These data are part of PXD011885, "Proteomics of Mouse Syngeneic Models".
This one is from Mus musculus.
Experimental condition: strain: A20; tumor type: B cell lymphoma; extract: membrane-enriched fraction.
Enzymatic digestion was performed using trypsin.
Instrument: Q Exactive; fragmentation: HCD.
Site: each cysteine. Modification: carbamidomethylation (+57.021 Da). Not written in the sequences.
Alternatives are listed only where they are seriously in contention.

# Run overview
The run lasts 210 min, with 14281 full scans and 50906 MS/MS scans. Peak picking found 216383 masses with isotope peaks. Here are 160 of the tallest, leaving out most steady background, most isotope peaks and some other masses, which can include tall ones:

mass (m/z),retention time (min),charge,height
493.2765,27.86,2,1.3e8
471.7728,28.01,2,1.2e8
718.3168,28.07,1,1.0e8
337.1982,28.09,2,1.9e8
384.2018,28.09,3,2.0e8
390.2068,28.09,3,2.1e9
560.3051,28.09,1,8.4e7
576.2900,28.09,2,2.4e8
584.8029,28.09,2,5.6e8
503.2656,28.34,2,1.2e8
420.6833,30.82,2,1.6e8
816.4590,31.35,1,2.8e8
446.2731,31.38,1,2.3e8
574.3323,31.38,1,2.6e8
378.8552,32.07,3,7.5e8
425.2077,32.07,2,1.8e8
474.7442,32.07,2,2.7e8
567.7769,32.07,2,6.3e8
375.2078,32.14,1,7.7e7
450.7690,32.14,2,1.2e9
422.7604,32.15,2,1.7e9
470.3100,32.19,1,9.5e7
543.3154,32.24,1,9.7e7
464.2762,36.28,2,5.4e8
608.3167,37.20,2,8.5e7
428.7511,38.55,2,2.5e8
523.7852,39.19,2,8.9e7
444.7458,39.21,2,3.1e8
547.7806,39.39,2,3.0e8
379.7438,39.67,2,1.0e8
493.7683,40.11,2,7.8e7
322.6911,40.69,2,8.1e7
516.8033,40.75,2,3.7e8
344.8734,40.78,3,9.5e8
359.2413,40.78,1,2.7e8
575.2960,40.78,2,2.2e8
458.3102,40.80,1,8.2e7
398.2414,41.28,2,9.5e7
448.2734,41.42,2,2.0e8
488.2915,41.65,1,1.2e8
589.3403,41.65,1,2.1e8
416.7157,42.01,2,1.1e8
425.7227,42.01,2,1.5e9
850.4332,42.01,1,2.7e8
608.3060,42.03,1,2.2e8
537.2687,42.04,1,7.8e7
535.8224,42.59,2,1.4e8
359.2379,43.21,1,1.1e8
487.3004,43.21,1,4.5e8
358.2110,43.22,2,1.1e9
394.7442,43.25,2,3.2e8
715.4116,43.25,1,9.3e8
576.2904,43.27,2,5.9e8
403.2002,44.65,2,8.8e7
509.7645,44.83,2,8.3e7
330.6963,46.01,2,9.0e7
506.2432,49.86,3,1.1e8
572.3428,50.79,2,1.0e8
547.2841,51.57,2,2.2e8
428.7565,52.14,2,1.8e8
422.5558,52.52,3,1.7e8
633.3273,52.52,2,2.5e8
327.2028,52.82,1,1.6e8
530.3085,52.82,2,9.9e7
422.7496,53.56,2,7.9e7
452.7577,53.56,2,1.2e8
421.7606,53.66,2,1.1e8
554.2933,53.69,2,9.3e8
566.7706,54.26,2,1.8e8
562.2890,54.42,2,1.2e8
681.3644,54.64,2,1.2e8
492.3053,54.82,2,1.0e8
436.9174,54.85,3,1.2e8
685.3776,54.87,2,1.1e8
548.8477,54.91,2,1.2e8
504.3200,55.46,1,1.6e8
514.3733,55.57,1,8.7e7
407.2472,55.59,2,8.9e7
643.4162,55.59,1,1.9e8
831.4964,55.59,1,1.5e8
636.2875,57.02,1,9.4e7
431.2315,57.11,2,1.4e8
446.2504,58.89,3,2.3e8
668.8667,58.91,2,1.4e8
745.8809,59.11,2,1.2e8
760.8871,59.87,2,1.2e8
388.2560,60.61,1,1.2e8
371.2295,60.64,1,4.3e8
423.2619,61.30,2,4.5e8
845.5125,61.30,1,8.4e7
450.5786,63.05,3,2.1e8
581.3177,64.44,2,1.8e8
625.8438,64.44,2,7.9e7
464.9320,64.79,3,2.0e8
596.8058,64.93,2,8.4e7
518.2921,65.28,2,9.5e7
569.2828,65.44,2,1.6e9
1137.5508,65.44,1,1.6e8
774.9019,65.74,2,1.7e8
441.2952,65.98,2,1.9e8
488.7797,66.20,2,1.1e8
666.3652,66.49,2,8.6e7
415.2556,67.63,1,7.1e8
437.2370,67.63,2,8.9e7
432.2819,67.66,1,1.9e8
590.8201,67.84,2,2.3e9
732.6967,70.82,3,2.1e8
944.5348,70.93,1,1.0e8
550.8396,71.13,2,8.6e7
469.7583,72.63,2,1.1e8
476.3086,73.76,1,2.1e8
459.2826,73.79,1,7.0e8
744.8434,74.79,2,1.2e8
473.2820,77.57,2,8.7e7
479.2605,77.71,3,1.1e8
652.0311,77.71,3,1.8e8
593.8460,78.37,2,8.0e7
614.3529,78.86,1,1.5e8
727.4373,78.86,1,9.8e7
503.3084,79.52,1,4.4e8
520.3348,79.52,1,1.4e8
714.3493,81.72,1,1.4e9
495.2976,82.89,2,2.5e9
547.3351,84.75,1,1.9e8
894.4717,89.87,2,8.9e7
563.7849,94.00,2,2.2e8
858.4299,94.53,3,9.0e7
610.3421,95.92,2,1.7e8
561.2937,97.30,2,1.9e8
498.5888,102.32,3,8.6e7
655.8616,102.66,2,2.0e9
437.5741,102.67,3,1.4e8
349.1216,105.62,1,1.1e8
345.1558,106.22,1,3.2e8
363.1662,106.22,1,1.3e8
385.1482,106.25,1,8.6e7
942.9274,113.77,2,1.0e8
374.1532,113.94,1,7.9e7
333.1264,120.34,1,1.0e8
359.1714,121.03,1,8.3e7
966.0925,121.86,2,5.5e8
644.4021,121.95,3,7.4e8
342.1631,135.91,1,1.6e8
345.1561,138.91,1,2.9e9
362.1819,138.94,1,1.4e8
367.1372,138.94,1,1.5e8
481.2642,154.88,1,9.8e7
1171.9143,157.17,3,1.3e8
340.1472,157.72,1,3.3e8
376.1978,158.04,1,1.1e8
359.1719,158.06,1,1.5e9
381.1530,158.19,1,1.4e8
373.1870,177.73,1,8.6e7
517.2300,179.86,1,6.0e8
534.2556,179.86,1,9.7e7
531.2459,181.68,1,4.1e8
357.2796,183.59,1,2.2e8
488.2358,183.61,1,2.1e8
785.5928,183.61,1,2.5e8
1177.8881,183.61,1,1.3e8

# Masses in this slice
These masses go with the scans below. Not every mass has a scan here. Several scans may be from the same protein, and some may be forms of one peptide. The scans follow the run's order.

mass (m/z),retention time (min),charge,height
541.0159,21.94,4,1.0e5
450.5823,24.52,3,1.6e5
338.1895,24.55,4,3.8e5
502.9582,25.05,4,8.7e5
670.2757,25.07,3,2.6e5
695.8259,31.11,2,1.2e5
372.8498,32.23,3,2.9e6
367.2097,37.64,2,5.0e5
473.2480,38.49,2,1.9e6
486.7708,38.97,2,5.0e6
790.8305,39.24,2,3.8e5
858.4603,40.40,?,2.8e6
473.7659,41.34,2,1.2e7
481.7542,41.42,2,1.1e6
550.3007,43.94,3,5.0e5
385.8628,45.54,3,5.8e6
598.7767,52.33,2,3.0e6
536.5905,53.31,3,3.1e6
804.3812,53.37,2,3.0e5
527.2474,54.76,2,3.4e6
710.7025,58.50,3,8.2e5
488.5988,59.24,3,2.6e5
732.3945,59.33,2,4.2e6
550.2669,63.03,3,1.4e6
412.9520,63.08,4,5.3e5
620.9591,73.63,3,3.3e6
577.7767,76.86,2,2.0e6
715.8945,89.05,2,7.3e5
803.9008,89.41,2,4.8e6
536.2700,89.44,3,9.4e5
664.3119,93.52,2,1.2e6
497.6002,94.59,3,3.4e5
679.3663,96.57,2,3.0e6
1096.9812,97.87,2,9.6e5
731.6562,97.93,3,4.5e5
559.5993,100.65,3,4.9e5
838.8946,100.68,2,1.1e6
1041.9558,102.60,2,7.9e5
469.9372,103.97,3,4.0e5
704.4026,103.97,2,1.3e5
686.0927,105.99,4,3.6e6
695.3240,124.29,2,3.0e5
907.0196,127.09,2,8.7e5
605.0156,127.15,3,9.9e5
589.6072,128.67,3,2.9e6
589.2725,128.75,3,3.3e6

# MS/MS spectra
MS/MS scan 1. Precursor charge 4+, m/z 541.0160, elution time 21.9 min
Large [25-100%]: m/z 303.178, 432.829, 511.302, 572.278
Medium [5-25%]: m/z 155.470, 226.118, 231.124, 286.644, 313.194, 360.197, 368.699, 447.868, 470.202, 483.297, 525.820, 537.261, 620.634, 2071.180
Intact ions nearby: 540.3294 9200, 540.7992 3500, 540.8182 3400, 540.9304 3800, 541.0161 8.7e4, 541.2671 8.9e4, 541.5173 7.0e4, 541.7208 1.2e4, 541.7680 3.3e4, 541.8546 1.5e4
Fragment assignments:
303.178	y2+
572.278	y5+
286.644	y5++
511.302	b4+
360.197	b6-NH3++
226.118	internal PQ
Candidate peptides:
- RKPEPQQDEESKHPGDQR | 60%
Source protein: Ubiquitin carboxyl-terminal hydrolase 36 (Usp36, B1AQJ2), if the peptide is right

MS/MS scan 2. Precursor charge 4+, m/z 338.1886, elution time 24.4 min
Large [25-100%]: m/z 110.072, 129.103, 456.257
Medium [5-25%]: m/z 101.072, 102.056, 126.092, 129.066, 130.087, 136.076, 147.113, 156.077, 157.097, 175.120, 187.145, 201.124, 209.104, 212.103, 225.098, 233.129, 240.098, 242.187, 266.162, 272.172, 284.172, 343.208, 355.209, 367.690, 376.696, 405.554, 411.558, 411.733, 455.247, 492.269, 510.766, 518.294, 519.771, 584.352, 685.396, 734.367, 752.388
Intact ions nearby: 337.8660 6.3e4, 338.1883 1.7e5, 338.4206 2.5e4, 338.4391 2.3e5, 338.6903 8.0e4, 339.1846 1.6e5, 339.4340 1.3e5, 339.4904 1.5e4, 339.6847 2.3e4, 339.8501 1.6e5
Fragment assignments:
147.113	y1+
284.172	y2+
355.209	y3+
492.269	y4+
752.388	y6+
376.696	y6++
129.103	y1-H2O+
130.087	y1-NH3+
266.162	y2-H2O+
201.124	a2+
101.072	immonium Q
102.056	immonium E
110.072	immonium H
136.076	immonium Y
Candidate peptides:
- VEQLKPYHAHK | 99%
Source protein: Cytokine-like nuclear factor N-PAC (Glyr1, Q922P9)

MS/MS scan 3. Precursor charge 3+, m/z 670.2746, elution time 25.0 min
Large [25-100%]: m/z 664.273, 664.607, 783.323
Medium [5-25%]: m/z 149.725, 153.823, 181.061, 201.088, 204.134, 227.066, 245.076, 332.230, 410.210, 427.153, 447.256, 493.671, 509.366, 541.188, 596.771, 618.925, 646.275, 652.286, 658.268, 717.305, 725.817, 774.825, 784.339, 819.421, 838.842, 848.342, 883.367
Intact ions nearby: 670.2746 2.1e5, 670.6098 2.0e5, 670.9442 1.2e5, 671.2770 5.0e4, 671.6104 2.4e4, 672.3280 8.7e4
Fragment assignments:
204.134	y2+
332.230	y3+
447.256	y4+
819.421	y7+
410.210	y7++
596.771	y10++
725.817	y12++
783.323	y13++
883.367	y15++
652.286	y11-H2O++
717.305	y12-NH3++
838.842	y14-H2O++
227.066	b2-NH3+
541.188	b5-H2O+
664.273	precursor-H2O+++
201.088	internal AE
245.076	internal ED
664.607	precursor-H2O+++ M+1
Candidate peptides:
- QDAEDEEDEEDEKDKGK | 90%
Source protein: Nuclear migration protein nudC (Nudc, O35685)

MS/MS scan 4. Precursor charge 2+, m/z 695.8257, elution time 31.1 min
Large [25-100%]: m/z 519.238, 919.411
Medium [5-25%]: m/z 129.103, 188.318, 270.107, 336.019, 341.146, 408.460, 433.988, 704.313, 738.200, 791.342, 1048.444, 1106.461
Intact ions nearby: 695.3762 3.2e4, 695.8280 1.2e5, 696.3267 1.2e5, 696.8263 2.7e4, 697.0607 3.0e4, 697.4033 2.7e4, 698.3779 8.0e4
Fragment assignments:
519.238	y4+
704.313	y6+
791.342	y7+
919.411	y8+
1048.444	y9+
Candidate peptides:
- LAGTEQSGQPCSR | 90%
Source protein: Bridge-like lipid transfer protein family member 2 (Bltp2, Q5SYL3)

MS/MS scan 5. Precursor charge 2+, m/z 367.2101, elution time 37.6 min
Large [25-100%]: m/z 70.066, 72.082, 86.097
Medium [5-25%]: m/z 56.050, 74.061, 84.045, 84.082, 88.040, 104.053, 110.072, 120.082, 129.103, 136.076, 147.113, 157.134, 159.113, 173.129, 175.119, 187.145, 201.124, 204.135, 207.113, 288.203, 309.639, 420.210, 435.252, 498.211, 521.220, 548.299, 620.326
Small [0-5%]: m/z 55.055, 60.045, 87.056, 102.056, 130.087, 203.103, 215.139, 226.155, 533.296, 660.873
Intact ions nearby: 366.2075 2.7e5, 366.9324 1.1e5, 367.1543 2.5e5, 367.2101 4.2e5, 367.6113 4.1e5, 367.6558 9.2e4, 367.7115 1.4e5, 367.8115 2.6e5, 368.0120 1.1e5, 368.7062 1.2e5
Fragment assignments:
147.113	y1+
204.135	y2+
420.210	y4+
533.296	y5+
620.326	y6+
201.124	b2+
129.103	y1-H2O+
130.087	y1-NH3+
173.129	a2+
60.045	immonium S
84.045	immonium E-H2O
84.082	immonium K-NH3
86.097	immonium L/I
102.056	immonium E
Candidate peptides:
- LSLSEGK | 98%
Source protein: Cytokine-like nuclear factor N-PAC (Glyr1, Q922P9)

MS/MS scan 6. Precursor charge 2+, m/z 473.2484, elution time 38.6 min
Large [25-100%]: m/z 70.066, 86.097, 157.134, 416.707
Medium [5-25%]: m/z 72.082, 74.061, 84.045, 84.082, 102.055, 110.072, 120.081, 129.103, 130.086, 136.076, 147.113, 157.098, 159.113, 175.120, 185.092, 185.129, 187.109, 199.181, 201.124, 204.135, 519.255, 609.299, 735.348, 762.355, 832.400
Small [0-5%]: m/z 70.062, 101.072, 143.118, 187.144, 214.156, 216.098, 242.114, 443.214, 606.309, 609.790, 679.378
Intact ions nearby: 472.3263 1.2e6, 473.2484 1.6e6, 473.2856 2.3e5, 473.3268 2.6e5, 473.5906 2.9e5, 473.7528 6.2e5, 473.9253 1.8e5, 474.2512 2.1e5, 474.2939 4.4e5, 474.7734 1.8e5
Fragment assignments:
147.113	y1+
204.135	y2+
735.348	y7+
832.400	y8+
416.707	y8++
129.103	y1-H2O+
130.086	y1-NH3+
187.109	y2-NH3+
157.098	internal PS-CO
185.092	internal PS
201.124	internal VT
70.066	immonium P
72.082	immonium V
74.061	immonium T
84.045	immonium E-H2O
84.082	immonium K-NH3
86.097	immonium L/I
102.055	immonium E
Candidate peptides:
- LPSDVTEGK | 95%
Source protein: RNA-binding protein 28 (Rbm28, Q8CGC6)

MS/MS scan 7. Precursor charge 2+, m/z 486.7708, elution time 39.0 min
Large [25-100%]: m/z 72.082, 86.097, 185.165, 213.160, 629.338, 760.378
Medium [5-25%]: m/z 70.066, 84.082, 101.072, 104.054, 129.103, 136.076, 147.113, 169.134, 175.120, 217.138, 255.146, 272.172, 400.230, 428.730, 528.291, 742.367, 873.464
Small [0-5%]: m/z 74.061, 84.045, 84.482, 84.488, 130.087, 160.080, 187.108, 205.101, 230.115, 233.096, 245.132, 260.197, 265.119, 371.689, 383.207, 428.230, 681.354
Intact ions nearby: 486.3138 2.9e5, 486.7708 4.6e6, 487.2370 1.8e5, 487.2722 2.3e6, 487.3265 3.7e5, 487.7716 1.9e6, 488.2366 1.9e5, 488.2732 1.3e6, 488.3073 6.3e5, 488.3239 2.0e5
Fragment assignments:
175.120	y1+
272.172	y2+
400.230	y3+
528.291	y4+
629.338	y5+
760.378	y6+
873.464	y7+
213.160	b2+
255.146	y2-NH3+
383.207	y3-NH3+
742.367	y6-H2O+
371.689	y6-H2O++
428.230	y7-H2O++
185.165	a2+
205.101	internal MT-CO
217.138	internal LM-CO
230.115	internal TQ
233.096	internal MT
245.132	internal LM
70.066	immonium P
72.082	immonium V
74.061	immonium T
84.045	immonium Q-NH3
86.097	immonium L/I
101.072	immonium Q
104.054	immonium M
Candidate peptides:
- VLMTQQPR | 99%
Source protein: H/ACA ribonucleoprotein complex subunit 3 (Nop10, Q9CQS2)

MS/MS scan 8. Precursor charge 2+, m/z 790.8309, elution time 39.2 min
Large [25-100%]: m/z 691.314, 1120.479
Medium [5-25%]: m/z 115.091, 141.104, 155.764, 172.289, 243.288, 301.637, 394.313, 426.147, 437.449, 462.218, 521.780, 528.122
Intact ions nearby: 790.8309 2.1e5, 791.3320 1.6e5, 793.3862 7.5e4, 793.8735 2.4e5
Fragment assignments:
691.314	y6+
1120.479	y10+
Candidate peptides:
- MNGGTPTCAPCTEGK | 60%
Source protein: Tumor necrosis factor receptor superfamily member 6 (Fas, P25446), if the peptide is right

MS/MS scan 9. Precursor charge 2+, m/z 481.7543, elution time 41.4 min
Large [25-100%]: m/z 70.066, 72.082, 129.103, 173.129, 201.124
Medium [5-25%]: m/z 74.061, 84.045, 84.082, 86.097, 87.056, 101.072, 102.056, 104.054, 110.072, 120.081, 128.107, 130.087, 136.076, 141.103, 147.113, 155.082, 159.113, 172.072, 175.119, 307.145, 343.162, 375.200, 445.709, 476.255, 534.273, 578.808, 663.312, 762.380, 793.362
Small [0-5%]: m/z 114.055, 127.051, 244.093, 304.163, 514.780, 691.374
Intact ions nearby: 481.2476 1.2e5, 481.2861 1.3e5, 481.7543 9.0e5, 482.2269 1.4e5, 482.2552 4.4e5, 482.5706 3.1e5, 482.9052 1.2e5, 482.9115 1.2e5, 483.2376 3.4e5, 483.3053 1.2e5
Fragment assignments:
147.113	y1+
307.145	y2+
534.273	y4+
663.312	y5+
762.380	y6+
201.124	b2+
129.103	y1-H2O+
130.087	y1-NH3+
74.061	a1+
173.129	a2+
244.093	internal EN
343.162	internal VEN
72.082	immonium V
84.045	immonium E-H2O
84.082	immonium K-NH3
86.097	immonium L/I
87.056	immonium N
102.056	immonium E
Candidate peptides:
- TVVENICK | 99%
Source protein: Nuclear pore complex protein Nup107 (Nup107, Q8BH74)

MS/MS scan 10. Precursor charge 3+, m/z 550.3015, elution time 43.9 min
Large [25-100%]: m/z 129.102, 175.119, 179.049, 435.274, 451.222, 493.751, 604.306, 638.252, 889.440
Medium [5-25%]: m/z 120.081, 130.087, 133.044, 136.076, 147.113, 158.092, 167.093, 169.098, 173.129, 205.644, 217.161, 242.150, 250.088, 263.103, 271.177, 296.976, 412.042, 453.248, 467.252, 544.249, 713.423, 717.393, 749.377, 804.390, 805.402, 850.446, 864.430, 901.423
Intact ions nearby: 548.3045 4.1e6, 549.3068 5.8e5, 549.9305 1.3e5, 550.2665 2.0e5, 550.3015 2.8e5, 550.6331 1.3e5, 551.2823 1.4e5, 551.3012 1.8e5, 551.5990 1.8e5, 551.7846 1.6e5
Fragment assignments: -
Candidate peptides: no peptide assigned

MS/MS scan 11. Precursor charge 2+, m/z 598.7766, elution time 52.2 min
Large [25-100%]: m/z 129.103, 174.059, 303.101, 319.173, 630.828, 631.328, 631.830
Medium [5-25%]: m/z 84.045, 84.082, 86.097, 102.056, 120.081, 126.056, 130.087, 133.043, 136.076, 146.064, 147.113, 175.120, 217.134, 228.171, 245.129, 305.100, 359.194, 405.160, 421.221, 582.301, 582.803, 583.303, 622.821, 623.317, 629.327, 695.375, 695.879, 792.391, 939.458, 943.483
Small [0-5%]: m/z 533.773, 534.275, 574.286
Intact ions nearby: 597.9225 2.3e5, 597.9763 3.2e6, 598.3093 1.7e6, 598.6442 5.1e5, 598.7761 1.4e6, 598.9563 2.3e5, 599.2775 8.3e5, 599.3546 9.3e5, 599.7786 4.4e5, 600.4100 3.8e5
Fragment assignments:
147.113	y1+
359.194	y3+
629.327	y6+
792.391	y7+
939.458	y8+
405.160	b3+
129.103	y1-H2O+
130.087	y1-NH3+
133.043	a1+
84.045	immonium Q-NH3
84.082	immonium K-NH3
120.081	immonium F
136.076	immonium Y
Candidate peptides:
- CPFYAAQPDK | 99%
Source protein: Heme oxygenase 2 (Hmox2, O70252)

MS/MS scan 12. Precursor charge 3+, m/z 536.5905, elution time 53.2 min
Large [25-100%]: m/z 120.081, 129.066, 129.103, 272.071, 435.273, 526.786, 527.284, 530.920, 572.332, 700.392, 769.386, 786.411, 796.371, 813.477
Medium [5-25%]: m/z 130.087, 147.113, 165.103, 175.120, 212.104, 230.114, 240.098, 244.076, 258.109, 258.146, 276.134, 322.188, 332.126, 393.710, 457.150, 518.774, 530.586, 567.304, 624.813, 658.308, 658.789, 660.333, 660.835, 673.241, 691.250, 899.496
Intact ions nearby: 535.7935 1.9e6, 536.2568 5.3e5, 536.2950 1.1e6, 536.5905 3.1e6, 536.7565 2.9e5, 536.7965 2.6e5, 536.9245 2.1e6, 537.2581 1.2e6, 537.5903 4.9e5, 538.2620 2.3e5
Fragment assignments:
147.113	y1+
786.411	y6+
393.710	y6++
899.496	y7+
567.304	y9++
624.813	y10++
660.333	y11++
129.103	y1-H2O+
130.087	y1-NH3+
258.146	y2-NH3+
769.386	y6-NH3+
272.071	b2-NH3+
457.150	b4-H2O+
691.250	b6-H2O+
658.789	b11-NH3++
530.586	precursor-H2O+++
530.920	precursor-NH3+++
120.081	immonium F
660.835	y11++ M+1
Candidate peptides:
- QCADSFIPREEQK | 99%
Source protein: Gag protein (gag, Q7TQ39)
Further peaks fit a co-eluting peptide: QEIQHLFR (2+, m/z 535.79): y1+ 175.120, b2+ 258.109, y2+ 322.188, y3+ 435.273, y4+ 572.332, y5+ 700.392, y6+ 813.477

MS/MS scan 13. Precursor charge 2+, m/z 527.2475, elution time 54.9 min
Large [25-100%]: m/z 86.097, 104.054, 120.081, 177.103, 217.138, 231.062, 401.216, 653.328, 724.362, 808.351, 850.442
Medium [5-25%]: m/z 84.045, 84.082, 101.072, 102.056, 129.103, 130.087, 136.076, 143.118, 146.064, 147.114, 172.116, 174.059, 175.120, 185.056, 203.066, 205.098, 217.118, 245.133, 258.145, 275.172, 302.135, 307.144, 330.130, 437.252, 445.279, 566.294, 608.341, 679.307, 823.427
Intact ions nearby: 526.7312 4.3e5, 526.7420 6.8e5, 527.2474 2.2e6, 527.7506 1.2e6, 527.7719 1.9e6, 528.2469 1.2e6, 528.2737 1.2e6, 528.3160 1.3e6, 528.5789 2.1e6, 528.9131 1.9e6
Fragment assignments:
175.120	y1+
437.252	y3+
566.294	y4+
653.328	y5+
724.362	y6+
823.427	y7+
231.062	b2+
330.130	b3+
203.066	a2+
302.135	a3+
258.145	internal VAS
84.045	immonium E-H2O
102.056	immonium E
136.076	immonium Y
Candidate peptides:
- DDVASEVYR | 99%
Source protein: GPI-anchor transamidase component PIGS (Pigs, Q6PD26)

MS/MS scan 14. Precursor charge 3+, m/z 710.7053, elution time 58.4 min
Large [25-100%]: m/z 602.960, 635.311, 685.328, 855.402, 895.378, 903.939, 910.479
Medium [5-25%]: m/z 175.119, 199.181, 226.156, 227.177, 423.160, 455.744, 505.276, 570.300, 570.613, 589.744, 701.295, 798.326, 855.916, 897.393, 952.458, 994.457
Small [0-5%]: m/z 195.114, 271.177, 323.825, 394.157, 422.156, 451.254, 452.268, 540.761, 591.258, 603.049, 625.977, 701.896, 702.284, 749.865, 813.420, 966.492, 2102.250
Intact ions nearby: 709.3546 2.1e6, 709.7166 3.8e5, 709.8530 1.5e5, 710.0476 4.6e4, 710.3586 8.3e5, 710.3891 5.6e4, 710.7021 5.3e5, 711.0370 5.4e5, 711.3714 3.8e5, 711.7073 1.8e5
Fragment assignments:
175.119	y1+
570.300	y6+
685.328	y7+
813.420	y8+
910.479	y9+
455.744	y9++
505.276	y10++
855.402	y17++
903.939	y18++
602.960	y18+++
952.458	y19++
635.311	y19+++
227.177	b2+
199.181	a2+
195.114	internal PP
226.156	internal PK
Candidate peptides:
- ILPPPDSQSADVPKN(+0.98)GSPGPR | 90%
Source protein: Gag protein (gag, Q7TQ39)

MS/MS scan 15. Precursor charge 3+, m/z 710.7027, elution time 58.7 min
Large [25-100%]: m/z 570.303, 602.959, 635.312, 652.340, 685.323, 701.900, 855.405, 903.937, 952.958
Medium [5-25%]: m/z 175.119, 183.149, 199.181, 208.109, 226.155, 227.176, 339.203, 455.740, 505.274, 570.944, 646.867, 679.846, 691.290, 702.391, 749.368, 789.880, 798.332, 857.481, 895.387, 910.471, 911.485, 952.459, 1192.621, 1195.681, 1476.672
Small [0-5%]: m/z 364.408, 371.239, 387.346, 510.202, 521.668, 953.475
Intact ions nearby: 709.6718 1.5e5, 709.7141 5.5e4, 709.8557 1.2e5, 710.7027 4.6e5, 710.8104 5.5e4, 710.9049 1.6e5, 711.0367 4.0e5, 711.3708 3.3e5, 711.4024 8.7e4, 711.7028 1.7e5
Same precursor as scan 14 and at about the same time. The peaks in common include scan 14's y9+, y9++, y10++, y17++, y18++, y18+++, y19++ and y19+++.
Fragment assignments:
175.119	y1+
570.303	y6+
685.323	y7+
910.471	y9+
455.740	y9++
505.274	y10++
749.368	y15++
855.405	y17++
903.937	y18++
602.959	y18+++
952.459	y19++
635.312	y19+++
227.176	b2+
702.391	b7-H2O+
199.181	a2+
952.958	y19++ M+1
Candidate peptides:
- ILPPPDSQSADVPKN(+0.98)GSPGPR | 90%
Source protein: Gag protein (gag, Q7TQ39)

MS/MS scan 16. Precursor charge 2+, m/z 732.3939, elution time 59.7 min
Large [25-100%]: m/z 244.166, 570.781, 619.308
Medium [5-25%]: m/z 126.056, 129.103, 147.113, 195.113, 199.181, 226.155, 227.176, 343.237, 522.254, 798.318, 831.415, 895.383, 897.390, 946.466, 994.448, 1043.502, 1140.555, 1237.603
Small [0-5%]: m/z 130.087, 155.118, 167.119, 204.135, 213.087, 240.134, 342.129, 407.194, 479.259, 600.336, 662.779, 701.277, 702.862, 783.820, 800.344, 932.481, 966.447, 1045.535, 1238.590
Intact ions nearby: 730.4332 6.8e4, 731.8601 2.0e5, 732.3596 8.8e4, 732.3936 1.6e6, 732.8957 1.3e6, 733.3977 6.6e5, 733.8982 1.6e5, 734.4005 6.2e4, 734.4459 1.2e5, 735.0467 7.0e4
Relative to scan 15, this peptide measures about 666.31 Da lighter. Shared peaks include scan 15's b2+. Shifted by that mass, divided by the ion's charge: scan 15's y17++ to 522.254 (y10++ here), y18++ to 570.781 (y11++ here), y19++ to 619.308 (y12++ here).
Fragment assignments:
147.113	y1+
244.166	y2+
343.237	y3+
831.415	y8+
1043.502	y10+
522.254	y10++
1140.555	y11+
570.781	y11++
1237.603	y12+
619.308	y12++
227.176	b2+
129.103	y1-H2O+
130.087	y1-NH3+
226.155	y2-H2O+
199.181	a2+
167.119	internal PP-CO
195.113	internal PP
213.087	internal PD
407.194	internal PPPD
Candidate peptides:
- ILPPPDSQSADVPK | 99%
Source protein: Gag protein (gag, Q7TQ39)

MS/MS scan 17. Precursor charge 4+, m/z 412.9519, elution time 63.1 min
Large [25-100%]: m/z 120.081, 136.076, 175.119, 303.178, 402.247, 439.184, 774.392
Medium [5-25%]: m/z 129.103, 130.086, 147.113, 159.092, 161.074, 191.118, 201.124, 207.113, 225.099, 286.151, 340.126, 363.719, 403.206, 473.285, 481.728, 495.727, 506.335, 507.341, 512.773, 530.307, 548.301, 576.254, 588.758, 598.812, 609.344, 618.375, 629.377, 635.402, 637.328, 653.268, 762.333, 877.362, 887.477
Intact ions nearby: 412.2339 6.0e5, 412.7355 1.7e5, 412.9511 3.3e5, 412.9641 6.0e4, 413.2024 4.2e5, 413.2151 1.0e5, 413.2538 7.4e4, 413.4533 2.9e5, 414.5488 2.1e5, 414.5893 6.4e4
Fragment assignments:
175.119	y1+
303.178	y2+
402.247	y3+
473.285	y4+
530.307	y5+
225.099	b2+
340.126	b3+
576.254	b5+
762.333	b6+
877.362	b7+
439.184	b7++
495.727	b8++
588.758	b10++
286.151	y2-NH3+
159.092	immonium W
Candidate peptides:
- SHDVHWDIEGAVQR | 99%
Source protein: GPI-anchor transamidase component PIGS (Pigs, Q6PD26)

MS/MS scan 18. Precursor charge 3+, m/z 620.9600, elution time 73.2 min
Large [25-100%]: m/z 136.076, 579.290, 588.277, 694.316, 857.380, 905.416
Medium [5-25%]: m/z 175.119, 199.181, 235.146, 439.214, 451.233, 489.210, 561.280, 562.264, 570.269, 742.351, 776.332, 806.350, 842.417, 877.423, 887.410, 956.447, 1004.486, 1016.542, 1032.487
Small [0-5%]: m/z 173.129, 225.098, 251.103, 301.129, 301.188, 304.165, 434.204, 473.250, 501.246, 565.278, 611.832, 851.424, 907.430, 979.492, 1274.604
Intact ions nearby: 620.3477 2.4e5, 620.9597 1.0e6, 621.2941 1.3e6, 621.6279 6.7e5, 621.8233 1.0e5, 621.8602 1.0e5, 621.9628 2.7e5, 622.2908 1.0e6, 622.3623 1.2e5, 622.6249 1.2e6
Fragment assignments: -
Candidate peptides: no confident match

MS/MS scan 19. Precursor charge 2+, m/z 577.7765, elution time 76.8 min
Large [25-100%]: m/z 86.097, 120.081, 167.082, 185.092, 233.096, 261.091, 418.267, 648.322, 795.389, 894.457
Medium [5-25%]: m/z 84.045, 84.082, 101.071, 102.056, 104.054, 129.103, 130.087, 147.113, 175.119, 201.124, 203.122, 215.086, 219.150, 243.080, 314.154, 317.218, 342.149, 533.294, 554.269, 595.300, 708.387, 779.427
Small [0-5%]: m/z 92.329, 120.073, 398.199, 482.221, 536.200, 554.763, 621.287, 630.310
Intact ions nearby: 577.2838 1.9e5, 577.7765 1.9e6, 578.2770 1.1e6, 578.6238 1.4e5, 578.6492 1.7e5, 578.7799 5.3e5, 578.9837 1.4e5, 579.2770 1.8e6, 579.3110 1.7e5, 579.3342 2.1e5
Fragment assignments:
147.113	y1+
317.218	y3+
418.267	y4+
533.294	y5+
648.322	y6+
795.389	y7+
398.199	y7++
894.457	y8+
261.091	b2+
129.103	y1-H2O+
130.087	y1-NH3+
630.310	y6-H2O+
243.080	b2-H2O+
342.149	b3-H2O+
102.056	a1+
233.096	a2+
84.045	immonium E-H2O
84.082	immonium K-NH3
86.097	immonium L/I
104.054	immonium M
120.081	immonium F
Candidate peptides:
- EMVFDDTGLK | 99%
Source protein: Tyrosine-protein phosphatase non-receptor type 1 (Ptpn1, P35821)

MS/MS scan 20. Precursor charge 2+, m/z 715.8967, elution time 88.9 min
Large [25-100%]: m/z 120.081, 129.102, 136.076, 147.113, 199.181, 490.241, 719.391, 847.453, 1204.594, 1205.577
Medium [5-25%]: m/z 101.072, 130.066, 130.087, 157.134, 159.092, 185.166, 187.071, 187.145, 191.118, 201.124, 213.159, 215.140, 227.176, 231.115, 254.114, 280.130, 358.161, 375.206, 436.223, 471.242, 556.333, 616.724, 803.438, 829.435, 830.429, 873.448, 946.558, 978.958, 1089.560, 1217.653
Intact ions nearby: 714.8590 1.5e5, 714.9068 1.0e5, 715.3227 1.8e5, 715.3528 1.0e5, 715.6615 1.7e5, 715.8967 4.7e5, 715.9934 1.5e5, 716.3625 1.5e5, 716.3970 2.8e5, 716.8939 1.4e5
Fragment assignments:
147.113	y1+
719.391	y7+
847.453	y8+
1089.560	y10+
1204.594	y11+
227.176	b2+
471.242	b4+
129.102	y1-H2O+
130.087	y1-NH3+
829.435	y8-H2O+
830.429	y8-NH3+
199.181	a2+
358.161	internal LDE
101.072	immonium Q
Candidate peptides:
- ILDEIQGSLSEVK | 99%
Source protein: Gag protein (gag, Q7TQ39)

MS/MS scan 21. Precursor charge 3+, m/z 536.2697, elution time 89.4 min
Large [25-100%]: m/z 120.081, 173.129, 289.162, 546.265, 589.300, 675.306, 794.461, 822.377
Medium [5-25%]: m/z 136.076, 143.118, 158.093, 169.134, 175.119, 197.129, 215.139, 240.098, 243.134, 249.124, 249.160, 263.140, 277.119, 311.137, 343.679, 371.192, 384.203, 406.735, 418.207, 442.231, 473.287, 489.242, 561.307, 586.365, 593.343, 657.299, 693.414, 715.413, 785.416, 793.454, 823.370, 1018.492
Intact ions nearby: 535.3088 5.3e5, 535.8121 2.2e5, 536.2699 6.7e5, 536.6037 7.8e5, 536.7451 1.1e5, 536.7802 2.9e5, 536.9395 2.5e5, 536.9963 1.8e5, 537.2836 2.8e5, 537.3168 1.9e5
Fragment assignments:
175.119	y1+
289.162	y3+
418.207	y4+
489.242	y5+
546.265	y6+
675.306	y7+
822.377	y8+
1018.492	y10+
243.134	b2+
371.192	b3+
442.231	b4+
589.300	b5+
785.416	b7+
158.093	y1-NH3+
657.299	y7-H2O+
215.139	a2+
561.307	a5+
169.134	internal PV-CO
197.129	internal PV
249.124	internal FE-CO
277.119	internal FE
120.081	immonium F
Candidate peptides:
- IEQAFPVFEGAEGGR | 99%
Source protein: Gag protein (gag, Q7TQ39)

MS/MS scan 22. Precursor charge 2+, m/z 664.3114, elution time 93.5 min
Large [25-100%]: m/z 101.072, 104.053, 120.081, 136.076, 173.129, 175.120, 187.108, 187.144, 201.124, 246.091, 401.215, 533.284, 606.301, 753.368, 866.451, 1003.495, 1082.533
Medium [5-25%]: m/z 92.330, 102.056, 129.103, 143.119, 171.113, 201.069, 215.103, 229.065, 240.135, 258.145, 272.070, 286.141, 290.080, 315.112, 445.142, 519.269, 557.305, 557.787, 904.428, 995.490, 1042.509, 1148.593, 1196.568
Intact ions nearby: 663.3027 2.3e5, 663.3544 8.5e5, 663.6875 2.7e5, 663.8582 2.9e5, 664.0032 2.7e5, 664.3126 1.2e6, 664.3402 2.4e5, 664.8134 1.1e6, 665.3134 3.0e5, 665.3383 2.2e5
Fragment assignments:
175.120	y1+
519.269	y4+
606.301	y5+
753.368	y6+
866.451	y7+
995.490	y8+
1082.533	y9+
1196.568	y10+
246.091	b2+
229.065	b2-NH3+
315.112	b3-H2O+
445.142	b4-NH3+
102.056	immonium E
104.053	immonium M
120.081	immonium F
Candidate peptides:
- MNSELFSWGTR | 99%
Source protein: Gag protein (gag, Q7TQ39)

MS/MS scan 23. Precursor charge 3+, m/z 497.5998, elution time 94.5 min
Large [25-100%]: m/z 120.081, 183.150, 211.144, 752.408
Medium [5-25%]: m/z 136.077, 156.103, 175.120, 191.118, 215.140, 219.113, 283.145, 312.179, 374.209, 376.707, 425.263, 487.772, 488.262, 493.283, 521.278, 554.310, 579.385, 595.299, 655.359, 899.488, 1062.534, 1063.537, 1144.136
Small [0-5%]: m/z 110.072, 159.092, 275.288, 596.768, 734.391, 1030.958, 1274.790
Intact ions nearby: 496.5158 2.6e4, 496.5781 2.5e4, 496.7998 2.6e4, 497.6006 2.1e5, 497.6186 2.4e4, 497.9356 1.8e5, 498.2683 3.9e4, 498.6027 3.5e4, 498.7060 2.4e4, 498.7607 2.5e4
Fragment assignments:
175.120	y1+
312.179	y2+
425.263	y3+
554.310	y4+
655.359	y5+
752.408	y6+
376.707	y6++
899.488	y7+
1062.534	y8+
219.113	b2+
734.391	y6-H2O+
191.118	a2+
183.150	internal PL-CO
211.144	internal PL
374.209	internal PLY
521.278	internal PLYF
110.072	immonium H
120.081	immonium F
136.077	immonium Y
1063.537	y8+ M+1
Candidate peptides:
- FAPLYFPTELHR | 99%
Source protein: Heme oxygenase 2 (Hmox2, O70252)

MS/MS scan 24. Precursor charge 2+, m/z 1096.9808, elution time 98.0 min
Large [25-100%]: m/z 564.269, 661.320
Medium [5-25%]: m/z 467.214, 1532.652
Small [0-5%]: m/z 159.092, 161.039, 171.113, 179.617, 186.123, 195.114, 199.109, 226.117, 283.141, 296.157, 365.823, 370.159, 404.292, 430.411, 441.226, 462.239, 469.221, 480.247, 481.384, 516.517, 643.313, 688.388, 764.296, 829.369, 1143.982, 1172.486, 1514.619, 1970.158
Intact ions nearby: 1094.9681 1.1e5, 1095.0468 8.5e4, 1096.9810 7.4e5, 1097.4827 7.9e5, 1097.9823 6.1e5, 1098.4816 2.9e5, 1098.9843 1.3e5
Fragment assignments:
370.159	y3+
467.214	y4+
564.269	y5+
661.320	y6+
1172.486	b10+
643.313	y6-H2O+
1514.619	b13-H2O+
171.113	internal PT-CO
195.114	internal PP
199.109	internal PT
226.117	internal PQ
283.141	internal PQG
469.221	internal PQGW
480.247	internal PPPTS
159.092	immonium W
Candidate peptides:
- ETTQEDPQGWTCVPPPTSY | 90%
Source protein: Gag protein (gag, Q7TQ39)

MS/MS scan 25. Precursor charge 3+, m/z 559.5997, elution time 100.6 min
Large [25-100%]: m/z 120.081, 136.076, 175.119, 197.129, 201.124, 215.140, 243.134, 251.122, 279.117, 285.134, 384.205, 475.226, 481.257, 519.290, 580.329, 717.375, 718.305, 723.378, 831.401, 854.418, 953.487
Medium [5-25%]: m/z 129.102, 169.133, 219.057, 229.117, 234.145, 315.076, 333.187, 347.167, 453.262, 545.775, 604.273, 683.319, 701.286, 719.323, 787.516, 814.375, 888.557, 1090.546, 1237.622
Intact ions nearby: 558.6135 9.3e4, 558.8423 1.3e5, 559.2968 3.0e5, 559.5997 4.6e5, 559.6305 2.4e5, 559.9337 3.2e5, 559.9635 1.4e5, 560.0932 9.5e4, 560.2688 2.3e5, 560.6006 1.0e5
Fragment assignments:
175.119	y1+
347.167	y3+
475.226	y4+
604.273	y5+
718.305	y6+
831.401	y7+
279.117	b2+
683.319	b5+
701.286	y6-NH3+
814.375	y7-NH3+
251.122	a2+
120.081	immonium F
136.076	immonium Y
Candidate peptides:
- MFLQYYLNEQGDR | 99%
Source protein: H/ACA ribonucleoprotein complex subunit 3 (Nop10, Q9CQS2)
Further peaks fit a co-eluting peptide: IEPVFHVMGFSVTGR (3+, m/z 559.30): b2+ 243.134, y3+ 333.187, y5+ 519.290, y7+ 723.378, y8+ 854.418, b8+ 953.487, y10+ 1090.546, y11+ 1237.622

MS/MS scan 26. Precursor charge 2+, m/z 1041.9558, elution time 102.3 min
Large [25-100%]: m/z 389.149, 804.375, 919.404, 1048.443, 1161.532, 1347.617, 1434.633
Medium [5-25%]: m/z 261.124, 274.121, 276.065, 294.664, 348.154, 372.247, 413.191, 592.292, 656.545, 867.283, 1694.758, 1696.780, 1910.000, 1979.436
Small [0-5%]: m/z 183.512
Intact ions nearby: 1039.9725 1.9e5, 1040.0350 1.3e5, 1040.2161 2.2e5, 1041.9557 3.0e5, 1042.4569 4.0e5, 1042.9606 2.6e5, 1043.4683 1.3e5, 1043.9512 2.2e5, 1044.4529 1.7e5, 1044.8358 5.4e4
Fragment assignments:
592.292	y5+
804.375	y7+
919.404	y8+
1048.443	y9+
1161.532	y10+
1347.617	y11+
1434.633	y12+
1694.758	y14+
274.121	b2+
389.149	b3+
261.124	internal PY
276.065	internal CD
348.154	internal PYS
Candidate peptides:
- ICDPYSWLEDPDSEQTK | 99%
Source protein: Prolyl endopeptidase (Prep, Q9QUR6)

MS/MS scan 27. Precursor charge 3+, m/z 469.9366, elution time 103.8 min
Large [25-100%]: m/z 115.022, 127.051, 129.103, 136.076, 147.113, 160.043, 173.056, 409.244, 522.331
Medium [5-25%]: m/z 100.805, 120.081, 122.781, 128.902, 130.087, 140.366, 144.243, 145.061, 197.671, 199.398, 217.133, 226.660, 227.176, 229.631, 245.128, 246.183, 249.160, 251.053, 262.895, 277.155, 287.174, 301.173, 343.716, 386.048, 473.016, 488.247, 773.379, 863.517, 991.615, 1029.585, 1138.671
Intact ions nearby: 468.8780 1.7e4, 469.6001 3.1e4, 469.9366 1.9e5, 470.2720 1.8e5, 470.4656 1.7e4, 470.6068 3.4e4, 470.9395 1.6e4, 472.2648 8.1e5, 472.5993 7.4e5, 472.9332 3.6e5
Fragment assignments:
147.113	y1+
246.183	y2+
409.244	y3+
522.331	y4+
863.517	y7+
991.615	y8+
1138.671	y9+
173.056	b2+
773.379	b7+
129.103	y1-H2O+
130.087	y1-NH3+
145.061	a2+
488.247	internal DPFK
120.081	immonium F
136.076	immonium Y
Candidate peptides:
- GDPFKDIILYVK | 99%
Source protein: eIF5-mimic protein 2 (Bzw1, Q9CQC6)

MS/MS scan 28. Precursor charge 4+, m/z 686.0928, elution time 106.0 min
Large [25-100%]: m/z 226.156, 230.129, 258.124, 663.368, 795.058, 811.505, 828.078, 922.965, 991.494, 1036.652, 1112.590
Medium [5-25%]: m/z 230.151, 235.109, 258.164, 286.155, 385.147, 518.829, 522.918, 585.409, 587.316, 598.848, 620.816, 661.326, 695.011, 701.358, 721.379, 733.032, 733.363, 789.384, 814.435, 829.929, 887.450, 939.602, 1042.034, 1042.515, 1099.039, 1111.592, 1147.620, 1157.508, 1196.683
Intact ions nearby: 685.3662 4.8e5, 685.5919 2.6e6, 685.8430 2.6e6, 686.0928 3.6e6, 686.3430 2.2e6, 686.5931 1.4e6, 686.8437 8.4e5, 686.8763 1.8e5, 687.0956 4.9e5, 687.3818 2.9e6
Fragment assignments:
587.316	y5+
701.358	y6+
814.435	y7+
1147.620	y10+
235.109	a2+
Candidate peptides:
- FDPASSSYSLAMHSLPHVINPVESR | 60%
Source protein: GPI-anchor transamidase component PIGS (Pigs, Q6PD26), if the peptide is right

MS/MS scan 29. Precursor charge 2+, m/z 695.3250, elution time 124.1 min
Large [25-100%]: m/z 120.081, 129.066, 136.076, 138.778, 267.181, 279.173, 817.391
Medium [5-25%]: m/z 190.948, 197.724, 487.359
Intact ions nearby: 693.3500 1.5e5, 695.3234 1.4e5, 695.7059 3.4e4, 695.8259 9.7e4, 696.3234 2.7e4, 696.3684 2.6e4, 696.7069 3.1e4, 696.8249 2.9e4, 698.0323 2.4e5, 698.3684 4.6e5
Fragment assignments:
817.391	y8+
Candidate peptides:
- QSEEVEDGGGARR | 60%
Source protein: Long-chain-fatty-acid--CoA ligase 6 (Acsl6, Q91WC3), if the peptide is right

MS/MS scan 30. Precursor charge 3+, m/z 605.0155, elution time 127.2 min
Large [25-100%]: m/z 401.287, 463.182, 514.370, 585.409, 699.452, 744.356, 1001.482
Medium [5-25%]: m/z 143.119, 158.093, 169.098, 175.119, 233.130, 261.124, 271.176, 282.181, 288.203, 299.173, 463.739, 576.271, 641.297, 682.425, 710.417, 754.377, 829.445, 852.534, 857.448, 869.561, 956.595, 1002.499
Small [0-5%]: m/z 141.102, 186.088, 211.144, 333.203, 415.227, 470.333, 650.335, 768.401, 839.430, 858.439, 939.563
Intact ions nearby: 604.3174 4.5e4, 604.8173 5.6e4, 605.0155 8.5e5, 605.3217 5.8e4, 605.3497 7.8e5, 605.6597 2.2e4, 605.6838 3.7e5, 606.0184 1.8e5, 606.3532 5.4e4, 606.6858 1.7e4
Fragment assignments:
175.119	y1+
288.203	y2+
401.287	y3+
514.370	y4+
585.409	y5+
699.452	y6+
869.561	y8+
956.595	y9+
169.098	b2+
282.181	b3+
744.356	b7+
857.448	b8+
1001.482	b10+
158.093	y1-NH3+
271.176	y2-NH3+
682.425	y6-NH3+
852.534	y8-NH3+
939.563	y9-NH3+
839.430	b8-H2O+
141.102	a2+
829.445	a8+
186.088	internal NA
211.144	internal PL
233.130	internal PY-CO
261.124	internal PY
299.173	internal LNA
463.182	internal PYSD
576.271	internal PYSDI
Candidate peptides:
- APLPYSDISGLNALLLR | 99%
Source protein: GPI-anchor transamidase component PIGS (Pigs, Q6PD26)

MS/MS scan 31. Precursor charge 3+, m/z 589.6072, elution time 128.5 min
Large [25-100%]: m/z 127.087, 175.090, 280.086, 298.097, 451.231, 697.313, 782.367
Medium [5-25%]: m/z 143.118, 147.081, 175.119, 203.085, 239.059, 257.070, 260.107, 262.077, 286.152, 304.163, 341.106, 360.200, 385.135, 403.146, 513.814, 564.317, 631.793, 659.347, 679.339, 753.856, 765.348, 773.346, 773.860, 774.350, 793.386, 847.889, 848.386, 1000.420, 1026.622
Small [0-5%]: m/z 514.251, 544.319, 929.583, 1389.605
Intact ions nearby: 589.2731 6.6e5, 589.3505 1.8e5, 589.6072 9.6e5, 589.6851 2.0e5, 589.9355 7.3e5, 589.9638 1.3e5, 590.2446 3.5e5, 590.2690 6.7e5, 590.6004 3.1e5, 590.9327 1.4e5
Fragment assignments:
175.119	y1+
697.313	y12++
753.856	y13++
782.367	y14++
203.085	b2+
260.107	b3+
773.346	y14-H2O++
773.860	y14-NH3++
175.090	a2+
Candidate peptides:
- MAGLYGCSAPDMHSLR isolated at M+1 | 40%
Source protein: Apolipoprotein F (Apof, A0A0R4J0M4), if the peptide is right

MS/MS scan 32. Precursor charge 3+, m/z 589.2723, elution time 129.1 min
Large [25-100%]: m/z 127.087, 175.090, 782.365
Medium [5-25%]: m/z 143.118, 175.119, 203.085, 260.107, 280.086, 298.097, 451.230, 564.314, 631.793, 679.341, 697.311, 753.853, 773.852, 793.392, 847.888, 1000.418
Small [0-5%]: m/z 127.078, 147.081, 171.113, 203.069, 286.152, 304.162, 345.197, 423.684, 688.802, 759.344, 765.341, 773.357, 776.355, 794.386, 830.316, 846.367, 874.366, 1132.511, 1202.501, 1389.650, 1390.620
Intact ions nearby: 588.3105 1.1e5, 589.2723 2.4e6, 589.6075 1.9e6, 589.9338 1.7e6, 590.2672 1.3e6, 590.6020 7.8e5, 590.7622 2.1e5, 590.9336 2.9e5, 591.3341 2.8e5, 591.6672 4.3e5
Fragment assignments: -
Candidate peptides: unassigned

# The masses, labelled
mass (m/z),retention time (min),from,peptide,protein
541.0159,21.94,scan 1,RKPEPQQDEESKHPGDQR (uncertain),"Usp36, if the peptide is right"
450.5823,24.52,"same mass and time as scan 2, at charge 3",VEQLKPYHAHK,Glyr1
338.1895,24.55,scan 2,VEQLKPYHAHK,Glyr1
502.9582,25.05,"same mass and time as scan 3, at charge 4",QDAEDEEDEEDEKDKGK,Nudc
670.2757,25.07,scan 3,QDAEDEEDEEDEKDKGK,Nudc
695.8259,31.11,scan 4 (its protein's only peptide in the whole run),LAGTEQSGQPCSR,Bltp2 (rests on one peptide)
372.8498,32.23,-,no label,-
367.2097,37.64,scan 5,LSLSEGK,Glyr1
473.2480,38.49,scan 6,LPSDVTEGK,Rbm28
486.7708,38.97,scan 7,VLMTQQPR,Nop10
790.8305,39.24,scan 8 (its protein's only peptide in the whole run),MNGGTPTCAPCTEGK (uncertain),"Fas, if the peptide is right (rests on one peptide)"
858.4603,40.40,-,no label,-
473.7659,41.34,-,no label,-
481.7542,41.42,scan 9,TVVENICK,Nup107
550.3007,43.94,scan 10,no label,-
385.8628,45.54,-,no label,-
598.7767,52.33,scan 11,CPFYAAQPDK,Hmox2
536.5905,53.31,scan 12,QCADSFIPREEQK,gag
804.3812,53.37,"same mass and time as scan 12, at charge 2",QCADSFIPREEQK,gag
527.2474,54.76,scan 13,DDVASEVYR,Pigs
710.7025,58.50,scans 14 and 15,ILPPPDSQSADVPKN(+0.98)GSPGPR,gag
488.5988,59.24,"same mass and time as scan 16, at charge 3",ILPPPDSQSADVPK,gag
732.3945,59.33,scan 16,ILPPPDSQSADVPK,gag
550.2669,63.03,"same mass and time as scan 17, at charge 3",SHDVHWDIEGAVQR,Pigs
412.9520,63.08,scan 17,SHDVHWDIEGAVQR,Pigs
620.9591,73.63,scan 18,no label,-
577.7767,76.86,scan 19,EMVFDDTGLK,Ptpn1
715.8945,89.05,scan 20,ILDEIQGSLSEVK,gag
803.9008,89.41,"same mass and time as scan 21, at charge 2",IEQAFPVFEGAEGGR,gag
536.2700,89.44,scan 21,IEQAFPVFEGAEGGR,gag
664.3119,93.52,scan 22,MNSELFSWGTR,gag
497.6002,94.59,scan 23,FAPLYFPTELHR,Hmox2
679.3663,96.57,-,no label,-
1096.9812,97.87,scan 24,ETTQEDPQGWTCVPPPTSY,gag
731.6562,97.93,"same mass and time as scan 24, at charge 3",ETTQEDPQGWTCVPPPTSY,gag
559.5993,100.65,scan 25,MFLQYYLNEQGDR,Nop10
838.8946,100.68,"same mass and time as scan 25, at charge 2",MFLQYYLNEQGDR,Nop10
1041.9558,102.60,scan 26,ICDPYSWLEDPDSEQTK,Prep
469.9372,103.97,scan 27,GDPFKDIILYVK,Bzw1
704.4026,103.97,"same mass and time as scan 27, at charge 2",GDPFKDIILYVK,Bzw1
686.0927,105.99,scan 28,FDPASSSYSLAMHSLPHVINPVESR (uncertain),"Pigs, if the peptide is right"
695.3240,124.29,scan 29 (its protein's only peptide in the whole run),QSEEVEDGGGARR (uncertain),"Acsl6, if the peptide is right (rests on one peptide)"
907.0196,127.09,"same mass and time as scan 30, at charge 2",APLPYSDISGLNALLLR,Pigs
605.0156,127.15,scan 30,APLPYSDISGLNALLLR,Pigs
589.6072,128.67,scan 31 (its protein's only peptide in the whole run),MAGLYGCSAPDMHSLR isolated at M+1 (only a guess),"Apof, if the peptide is right (rests on one peptide)"
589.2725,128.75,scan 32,no label,-

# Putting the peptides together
- Scans 2 and 5: 2 peptides of Cytokine-like nuclear factor N-PAC (Glyr1, Q922P9). These scans cover residues 57-67 and 129-135 of its 546 residues.
- Scans 7 and 25: 2 peptides of H/ACA ribonucleoprotein complex subunit 3 (Nop10, Q9CQS2). These scans cover residues 1-13 and 54-61 of its 64 residues.
- Scans 11 and 23: 2 peptides of Heme oxygenase 2 (Hmox2, O70252). These scans cover residues 93-104 and 264-273 of its 315 residues.
- Scans 12, 14, 15, 16, 20, 21, 22 and 24: 7 peptides of Gag protein (gag, Q7TQ39). These scans cover residues 1-11, 44-56, 218-230, 232-246, 528-548 and 568-586 of its 586 residues.
- Scans 13, 17 and 30: 3 peptides of GPI-anchor transamidase component PIGS (Pigs, Q6PD26). These scans cover residues 44-60, 240-253 and 459-467 of its 555 residues. Scan 28 may belong here too.